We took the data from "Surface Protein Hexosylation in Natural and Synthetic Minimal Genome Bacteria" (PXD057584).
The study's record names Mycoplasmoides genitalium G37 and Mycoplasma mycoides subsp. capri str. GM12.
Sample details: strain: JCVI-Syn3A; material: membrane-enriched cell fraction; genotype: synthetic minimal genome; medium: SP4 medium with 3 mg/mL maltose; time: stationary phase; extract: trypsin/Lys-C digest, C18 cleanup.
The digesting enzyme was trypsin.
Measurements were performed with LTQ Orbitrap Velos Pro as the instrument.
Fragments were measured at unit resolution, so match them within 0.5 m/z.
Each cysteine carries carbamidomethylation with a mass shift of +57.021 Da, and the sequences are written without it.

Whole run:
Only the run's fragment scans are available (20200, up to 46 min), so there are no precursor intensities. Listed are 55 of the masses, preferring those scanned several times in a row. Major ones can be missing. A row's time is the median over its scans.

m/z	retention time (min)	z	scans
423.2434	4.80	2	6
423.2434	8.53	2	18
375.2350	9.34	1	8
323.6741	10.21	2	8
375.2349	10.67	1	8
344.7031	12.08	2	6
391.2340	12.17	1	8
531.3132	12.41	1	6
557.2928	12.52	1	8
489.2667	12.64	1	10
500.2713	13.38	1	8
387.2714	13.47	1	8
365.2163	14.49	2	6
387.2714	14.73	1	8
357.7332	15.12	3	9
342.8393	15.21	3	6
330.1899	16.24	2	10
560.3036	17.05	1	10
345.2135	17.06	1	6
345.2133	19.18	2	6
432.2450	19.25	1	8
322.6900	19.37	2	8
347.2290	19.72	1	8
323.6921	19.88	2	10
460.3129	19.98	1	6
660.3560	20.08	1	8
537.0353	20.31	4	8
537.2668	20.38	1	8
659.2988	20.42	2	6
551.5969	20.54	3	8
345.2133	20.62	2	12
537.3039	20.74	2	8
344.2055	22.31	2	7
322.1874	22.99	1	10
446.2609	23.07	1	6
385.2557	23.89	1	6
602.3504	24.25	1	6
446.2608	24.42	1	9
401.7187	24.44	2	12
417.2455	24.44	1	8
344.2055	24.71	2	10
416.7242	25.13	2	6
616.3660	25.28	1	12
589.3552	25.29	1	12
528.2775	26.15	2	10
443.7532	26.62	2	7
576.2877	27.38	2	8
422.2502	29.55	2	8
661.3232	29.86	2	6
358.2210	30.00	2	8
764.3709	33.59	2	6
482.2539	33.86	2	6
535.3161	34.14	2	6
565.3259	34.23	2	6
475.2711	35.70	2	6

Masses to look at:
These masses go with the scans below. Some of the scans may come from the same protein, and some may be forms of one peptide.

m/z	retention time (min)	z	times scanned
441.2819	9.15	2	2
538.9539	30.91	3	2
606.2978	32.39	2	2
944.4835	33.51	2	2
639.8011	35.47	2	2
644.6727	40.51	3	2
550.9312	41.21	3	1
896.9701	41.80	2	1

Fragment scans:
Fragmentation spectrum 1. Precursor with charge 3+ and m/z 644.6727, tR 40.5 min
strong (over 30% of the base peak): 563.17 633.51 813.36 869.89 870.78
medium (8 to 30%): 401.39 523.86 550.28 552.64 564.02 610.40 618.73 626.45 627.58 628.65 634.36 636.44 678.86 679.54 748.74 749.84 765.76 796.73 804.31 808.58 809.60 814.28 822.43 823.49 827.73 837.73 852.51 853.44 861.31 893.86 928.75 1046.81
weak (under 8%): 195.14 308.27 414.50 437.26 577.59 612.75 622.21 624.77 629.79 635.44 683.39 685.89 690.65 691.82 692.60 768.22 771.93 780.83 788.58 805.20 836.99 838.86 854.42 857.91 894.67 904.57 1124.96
Suggested sequence: GHIELEEPVTHIWMLK
Confidence: very high, 99%
Identified fragments:
  577.59 y_4
  690.65 y_5
  827.73 y_6
  414.50 y_6²⁺
  928.75 y_7
  1124.96 y_9
  563.17 y_9²⁺
  627.58 y_10²⁺
  748.74 y_12²⁺
  813.36 y_13²⁺
  869.89 y_14²⁺
  195.14 b_2
  308.27 b_3
  437.26 b_4
  550.28 b_5
  679.54 b_6
  808.58 b_7
  622.21 b_11²⁺
  836.99 b_14²⁺
  893.86 b_15²⁺
  618.73 y_10-H2O²⁺
  804.31 y_13-H2O²⁺
  809.60 b_7 M+1

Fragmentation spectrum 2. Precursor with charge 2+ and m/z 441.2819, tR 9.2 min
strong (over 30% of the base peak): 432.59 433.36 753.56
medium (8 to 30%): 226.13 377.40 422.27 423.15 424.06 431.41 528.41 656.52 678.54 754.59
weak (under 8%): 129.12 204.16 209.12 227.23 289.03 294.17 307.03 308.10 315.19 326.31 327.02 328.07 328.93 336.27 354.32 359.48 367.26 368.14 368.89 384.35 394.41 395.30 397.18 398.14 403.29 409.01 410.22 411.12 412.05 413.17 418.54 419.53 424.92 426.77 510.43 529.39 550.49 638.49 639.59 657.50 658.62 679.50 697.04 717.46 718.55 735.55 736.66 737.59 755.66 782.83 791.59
Suggested sequence: KPKPVQGK
Confidence: very high, 99%
Identified fragments:
  204.16 y_2
  431.41 y_4
  528.41 y_5
  656.52 y_6
  753.56 y_7
  377.40 y_7²⁺
  226.13 b_2
  354.32 b_3
  550.49 b_5
  678.54 b_6
  735.55 b_7
  638.49 y_6-H2O
  209.12 b_2-NH3
  336.27 b_3-H2O
  718.55 b_7-NH3
  326.31 a_3
  432.59 parent-H2O²⁺
  529.39 y_5 M+1
  657.50 y_6 M+1
  679.50 b_6 M+1
  736.66 b_7 M+1
  754.59 y_7 M+1

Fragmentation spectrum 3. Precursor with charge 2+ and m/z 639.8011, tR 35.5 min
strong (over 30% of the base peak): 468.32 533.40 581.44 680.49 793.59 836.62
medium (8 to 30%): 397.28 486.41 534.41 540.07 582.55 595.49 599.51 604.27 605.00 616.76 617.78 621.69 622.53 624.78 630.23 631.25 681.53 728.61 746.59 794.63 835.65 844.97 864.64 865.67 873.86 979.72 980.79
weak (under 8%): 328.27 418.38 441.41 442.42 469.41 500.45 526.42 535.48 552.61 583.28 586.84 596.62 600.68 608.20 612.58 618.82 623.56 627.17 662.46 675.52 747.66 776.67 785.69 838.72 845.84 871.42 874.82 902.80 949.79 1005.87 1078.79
Suggested sequence: EAVDALFDNER
Confidence: very high, 99%
Identified fragments:
  418.38 y_3
  533.40 y_4
  680.49 y_5
  793.59 y_6
  864.64 y_7
  979.72 y_8
  1078.79 y_9
  540.07 y_9²⁺
  486.41 b_5
  599.51 b_6
  746.59 b_7
  662.46 y_5-H2O
  468.32 b_5-H2O
  581.44 b_6-H2O
  728.61 b_7-H2O
  397.28 b_4-H2O or y_6²⁺
  469.41 b_5-H2O M+1
  534.41 y_4 M+1
  582.55 b_6-H2O M+1
  600.68 b_6 M+1
  681.53 y_5 M+1
  747.66 b_7 M+1
  794.63 y_6 M+1
  865.67 y_7 M+1
  980.79 y_8 M+1

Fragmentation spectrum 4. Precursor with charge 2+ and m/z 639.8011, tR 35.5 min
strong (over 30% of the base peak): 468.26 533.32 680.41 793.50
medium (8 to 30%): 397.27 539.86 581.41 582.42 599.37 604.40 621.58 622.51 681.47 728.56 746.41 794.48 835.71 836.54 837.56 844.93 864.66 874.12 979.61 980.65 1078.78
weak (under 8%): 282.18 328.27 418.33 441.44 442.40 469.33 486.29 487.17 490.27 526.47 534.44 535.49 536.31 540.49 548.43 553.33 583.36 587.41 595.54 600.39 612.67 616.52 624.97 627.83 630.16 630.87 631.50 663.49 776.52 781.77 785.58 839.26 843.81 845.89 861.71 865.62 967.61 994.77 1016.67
The same precursor as scan 3 and at about the same time. Recurring here: that scan's y_3, y_4, y_5, y_6, y_7, y_8, y_9 and y_9²⁺.
Suggested sequence: EAVDALFDNER
Confidence: very high, 99%
Identified fragments:
  418.33 y_3
  533.32 y_4
  680.41 y_5
  793.50 y_6
  864.66 y_7
  979.61 y_8
  1078.78 y_9
  539.86 y_9²⁺
  486.29 b_5
  599.37 b_6
  746.41 b_7
  776.52 y_6-NH3
  282.18 b_3-H2O
  397.27 b_4-H2O
  468.26 b_5-H2O
  581.41 b_6-H2O
  728.56 b_7-H2O
  630.87 parent-H2O²⁺
  469.33 b_5-H2O M+1
  534.44 y_4 M+1
  582.42 b_6-H2O M+1
  600.39 b_6 M+1
  681.47 y_5 M+1
  794.48 y_6 M+1
  865.62 y_7 M+1
  980.65 y_8 M+1

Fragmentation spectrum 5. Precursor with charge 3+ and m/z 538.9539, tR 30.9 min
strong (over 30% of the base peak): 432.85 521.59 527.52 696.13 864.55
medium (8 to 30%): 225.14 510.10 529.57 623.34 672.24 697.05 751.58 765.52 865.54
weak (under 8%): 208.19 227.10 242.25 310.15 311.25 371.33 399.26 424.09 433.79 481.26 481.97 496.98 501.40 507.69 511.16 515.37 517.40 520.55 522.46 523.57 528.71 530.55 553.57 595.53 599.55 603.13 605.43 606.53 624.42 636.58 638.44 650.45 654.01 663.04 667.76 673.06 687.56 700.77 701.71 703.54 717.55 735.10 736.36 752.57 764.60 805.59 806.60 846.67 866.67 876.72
Suggested sequence: SHGEVLKPETINYK
Confidence: very high, 99%
Identified fragments:
  310.15 y_2
  638.44 y_5
  864.55 y_7
  432.85 y_7²⁺
  496.98 y_8²⁺
  553.57 y_9²⁺
  696.13 y_12²⁺
  764.60 y_13²⁺
  225.14 b_2
  623.34 b_6
  751.58 b_7
  735.10 b_13²⁺
  510.10 b_5 or y_13³⁺
  624.42 b_6 M+1
  752.57 b_7 M+1
  865.54 y_7 M+1

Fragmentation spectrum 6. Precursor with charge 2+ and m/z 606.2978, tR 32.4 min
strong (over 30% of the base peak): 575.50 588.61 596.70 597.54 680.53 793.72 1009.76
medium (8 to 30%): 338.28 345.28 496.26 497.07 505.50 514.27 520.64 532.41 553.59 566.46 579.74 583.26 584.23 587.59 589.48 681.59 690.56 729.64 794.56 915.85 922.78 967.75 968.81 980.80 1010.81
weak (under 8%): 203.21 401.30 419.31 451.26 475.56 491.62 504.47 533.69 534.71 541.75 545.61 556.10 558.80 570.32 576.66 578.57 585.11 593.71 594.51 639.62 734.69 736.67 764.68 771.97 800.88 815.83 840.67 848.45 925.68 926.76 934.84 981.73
Suggested sequence: TTSEINDLYR
Confidence: very high, 99%
Identified fragments:
  338.28 y_2
  566.46 y_4
  680.53 y_5
  793.72 y_6
  922.78 y_7
  1009.76 y_8
  505.50 y_8²⁺
  556.10 y_9²⁺
  203.21 b_2
  419.31 b_4
  532.41 b_5
  401.30 b_4-H2O
  504.47 a_5
  597.54 parent-H2O²⁺
  681.59 y_5 M+1
  794.56 y_6 M+1
  1010.81 y_8 M+1

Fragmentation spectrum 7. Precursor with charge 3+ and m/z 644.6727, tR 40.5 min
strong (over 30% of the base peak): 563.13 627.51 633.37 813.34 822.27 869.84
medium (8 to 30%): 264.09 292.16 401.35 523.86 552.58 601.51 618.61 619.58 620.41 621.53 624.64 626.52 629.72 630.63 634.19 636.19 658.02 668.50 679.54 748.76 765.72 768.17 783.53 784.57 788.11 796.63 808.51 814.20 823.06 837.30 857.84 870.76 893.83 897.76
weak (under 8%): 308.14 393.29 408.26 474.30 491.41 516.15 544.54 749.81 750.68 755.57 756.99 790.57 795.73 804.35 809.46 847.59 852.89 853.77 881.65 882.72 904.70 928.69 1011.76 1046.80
Same precursor as scan 1 and at about the same time. Recurring here: that scan's b_14²⁺, b_15²⁺, y_7, y_9²⁺, y_10²⁺, y_12²⁺, y_13²⁺ and y_14²⁺.
Suggested sequence: GHIELEEPVTHIWMLK
Confidence: very high, 99%
Identified fragments:
  928.69 y_7
  563.13 y_9²⁺
  627.51 y_10²⁺
  748.76 y_12²⁺
  813.34 y_13²⁺
  869.84 y_14²⁺
  308.14 b_3
  679.54 b_6
  808.51 b_7
  837.30 b_14²⁺
  893.83 b_15²⁺

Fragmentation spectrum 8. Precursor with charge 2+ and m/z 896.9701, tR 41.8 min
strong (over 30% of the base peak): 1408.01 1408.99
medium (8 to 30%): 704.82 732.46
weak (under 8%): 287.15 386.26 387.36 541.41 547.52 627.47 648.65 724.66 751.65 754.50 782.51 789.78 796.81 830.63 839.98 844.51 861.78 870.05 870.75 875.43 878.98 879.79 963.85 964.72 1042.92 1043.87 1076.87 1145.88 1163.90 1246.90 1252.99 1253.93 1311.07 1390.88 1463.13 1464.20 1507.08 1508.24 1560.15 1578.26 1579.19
Suggested sequence: NTAVPFSIDEATSLISK
Confidence: very high, 99%
Identified fragments:
  963.85 y_9
  1163.90 y_11
  1408.01 y_13
  704.82 y_13²⁺
  1507.08 y_14
  287.15 b_3
  386.26 b_4
  387.36 b_4 M+1
  964.72 y_9 M+1
  1408.99 y_13 M+1
  1508.24 y_14 M+1

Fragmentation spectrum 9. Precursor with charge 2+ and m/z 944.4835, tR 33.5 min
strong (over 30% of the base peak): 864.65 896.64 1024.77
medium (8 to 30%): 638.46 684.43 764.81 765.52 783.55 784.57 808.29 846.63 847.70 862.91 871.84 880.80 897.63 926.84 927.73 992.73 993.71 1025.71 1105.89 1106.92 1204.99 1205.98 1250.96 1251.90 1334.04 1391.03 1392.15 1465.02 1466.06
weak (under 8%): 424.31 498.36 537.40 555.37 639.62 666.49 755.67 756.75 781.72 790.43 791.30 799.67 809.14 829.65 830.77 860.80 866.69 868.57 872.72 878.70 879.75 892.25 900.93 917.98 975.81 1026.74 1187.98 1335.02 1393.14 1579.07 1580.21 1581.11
Relative to scan 5, the neutral mass is about 273.11 Da heavier. Recurring here: that scan's y_5, y_7 and y_13²⁺. Moved by the same mass, divided by the ion's charge: scan 5's b_2 to 498.36 (b_4 here), b_6 to 896.64 (b_8 here), b_7 to 1024.77 (b_9 here), b_13²⁺ to 871.84 (b_15²⁺ here).
Suggested sequence: SWSHGEVLKPETINYK
Confidence: very high, 99%
Identified fragments:
  424.31 y_3
  638.46 y_5
  864.65 y_7
  992.73 y_8
  1105.89 y_9
  1204.99 y_10
  1334.04 y_11
  1391.03 y_12
  764.81 y_13²⁺
  808.29 y_14²⁺
  498.36 b_4
  555.37 b_5
  684.43 b_6
  783.55 b_7
  896.64 b_8
  1024.77 b_9
  1250.96 b_11
  1465.02 b_13
  1579.07 b_14
  871.84 b_15²⁺
  846.63 y_7-H2O
  847.70 y_7-NH3
  975.81 y_8-NH3
  1187.98 y_10-NH3
  892.25 y_15-H2O²⁺
  537.40 b_5-H2O
  666.49 b_6-H2O
  765.52 b_7-H2O
  878.70 b_8-H2O
  868.57 a_8
  639.62 y_5 M+1
  784.57 b_7 M+1
  879.75 b_8-H2O M+1
  897.63 b_8 M+1
  993.71 y_8 M+1
  1025.71 b_9 M+1
  1106.92 y_9 M+1
  1205.98 y_10 M+1
  1251.90 b_11 M+1
  1335.02 y_11 M+1
  1392.15 y_12 M+1
  1466.06 b_13 M+1
  1580.21 b_14 M+1

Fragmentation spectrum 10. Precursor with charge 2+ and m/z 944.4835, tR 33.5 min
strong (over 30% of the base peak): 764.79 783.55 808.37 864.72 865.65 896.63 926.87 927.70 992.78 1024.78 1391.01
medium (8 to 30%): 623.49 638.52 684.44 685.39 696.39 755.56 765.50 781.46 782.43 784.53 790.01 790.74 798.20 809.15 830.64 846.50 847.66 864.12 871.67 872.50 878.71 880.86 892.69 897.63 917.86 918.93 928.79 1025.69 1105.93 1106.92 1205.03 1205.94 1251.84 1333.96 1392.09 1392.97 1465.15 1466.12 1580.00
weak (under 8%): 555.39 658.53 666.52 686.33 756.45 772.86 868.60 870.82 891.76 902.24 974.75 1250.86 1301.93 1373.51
The same precursor as scan 9 and at about the same time. Shared peaks include scan 9's y_7, y_8, y_9, y_10, y_11, y_12, y_13²⁺ and y_14²⁺.
Suggested sequence: SWSHGEVLKPETINYK
Confidence: very high, 99%
Identified fragments:
  638.52 y_5
  864.72 y_7
  992.78 y_8
  1105.93 y_9
  1205.03 y_10
  1333.96 y_11
  1391.01 y_12
  764.79 y_13²⁺
  808.37 y_14²⁺
  555.39 b_5
  684.44 b_6
  783.55 b_7
  896.63 b_8
  1024.78 b_9
  1250.86 b_11
  871.67 b_15²⁺
  974.75 y_8-H2O
  658.53 y_11-H2O²⁺
  666.52 b_6-H2O
  765.50 b_7-H2O
  878.71 b_8-H2O
  755.56 a_7
  868.60 a_8
  685.39 b_6 M+1
  784.53 b_7 M+1
  865.65 y_7 M+1
  897.63 b_8 M+1
  1025.69 b_9 M+1
  1106.92 y_9 M+1
  1205.94 y_10 M+1
  1392.09 y_12 M+1

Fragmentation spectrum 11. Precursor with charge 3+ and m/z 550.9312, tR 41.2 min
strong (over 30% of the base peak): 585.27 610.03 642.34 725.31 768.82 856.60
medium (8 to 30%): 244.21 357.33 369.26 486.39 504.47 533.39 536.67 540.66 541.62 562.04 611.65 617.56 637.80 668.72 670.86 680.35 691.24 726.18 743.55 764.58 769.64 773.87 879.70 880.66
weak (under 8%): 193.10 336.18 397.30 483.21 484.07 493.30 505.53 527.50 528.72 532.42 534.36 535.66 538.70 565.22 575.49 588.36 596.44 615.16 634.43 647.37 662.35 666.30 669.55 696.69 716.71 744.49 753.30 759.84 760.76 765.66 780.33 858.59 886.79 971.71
Compared with scan 3, the neutral mass is about 372.18 Da heavier. The peaks in common include that scan's y_4 and y_5. Moved by the same mass: scan 3's b_5 to 858.59 (b_8 here).
Suggested sequence: MLQEAVDALFDNER
Confidence: high, 90%
Identified fragments:
  533.39 y_4
  680.35 y_5
  575.49 y_10²⁺
  858.59 b_8
  486.39 b_9²⁺
  617.56 b_11²⁺
  662.35 y_5-H2O
  534.36 y_4 M+1

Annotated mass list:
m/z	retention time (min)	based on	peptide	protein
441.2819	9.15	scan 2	KPKPVQGK	a variant or close relative of rpoC
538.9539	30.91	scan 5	SHGEVLKPETINYK	rpoC
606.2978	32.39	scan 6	TTSEINDLYR	rpoC
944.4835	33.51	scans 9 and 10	SWSHGEVLKPETINYK	rpoC
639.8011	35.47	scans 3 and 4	EAVDALFDNER	rpoC
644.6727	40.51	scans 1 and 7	GHIELEEPVTHIWMLK	rpoC
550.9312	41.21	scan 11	MLQEAVDALFDNER	rpoC
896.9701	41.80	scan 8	NTAVPFSIDEATSLISK	rpoC

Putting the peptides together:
- Scans 1, 2, 3, 4, 5, 6, 7, 8, 9, 10 and 11: 8 peptides of DNA-directed RNA polymerase subunit beta' (rpoC, Q6MRX5, Mycoplasma mycoides) or of its close relatives.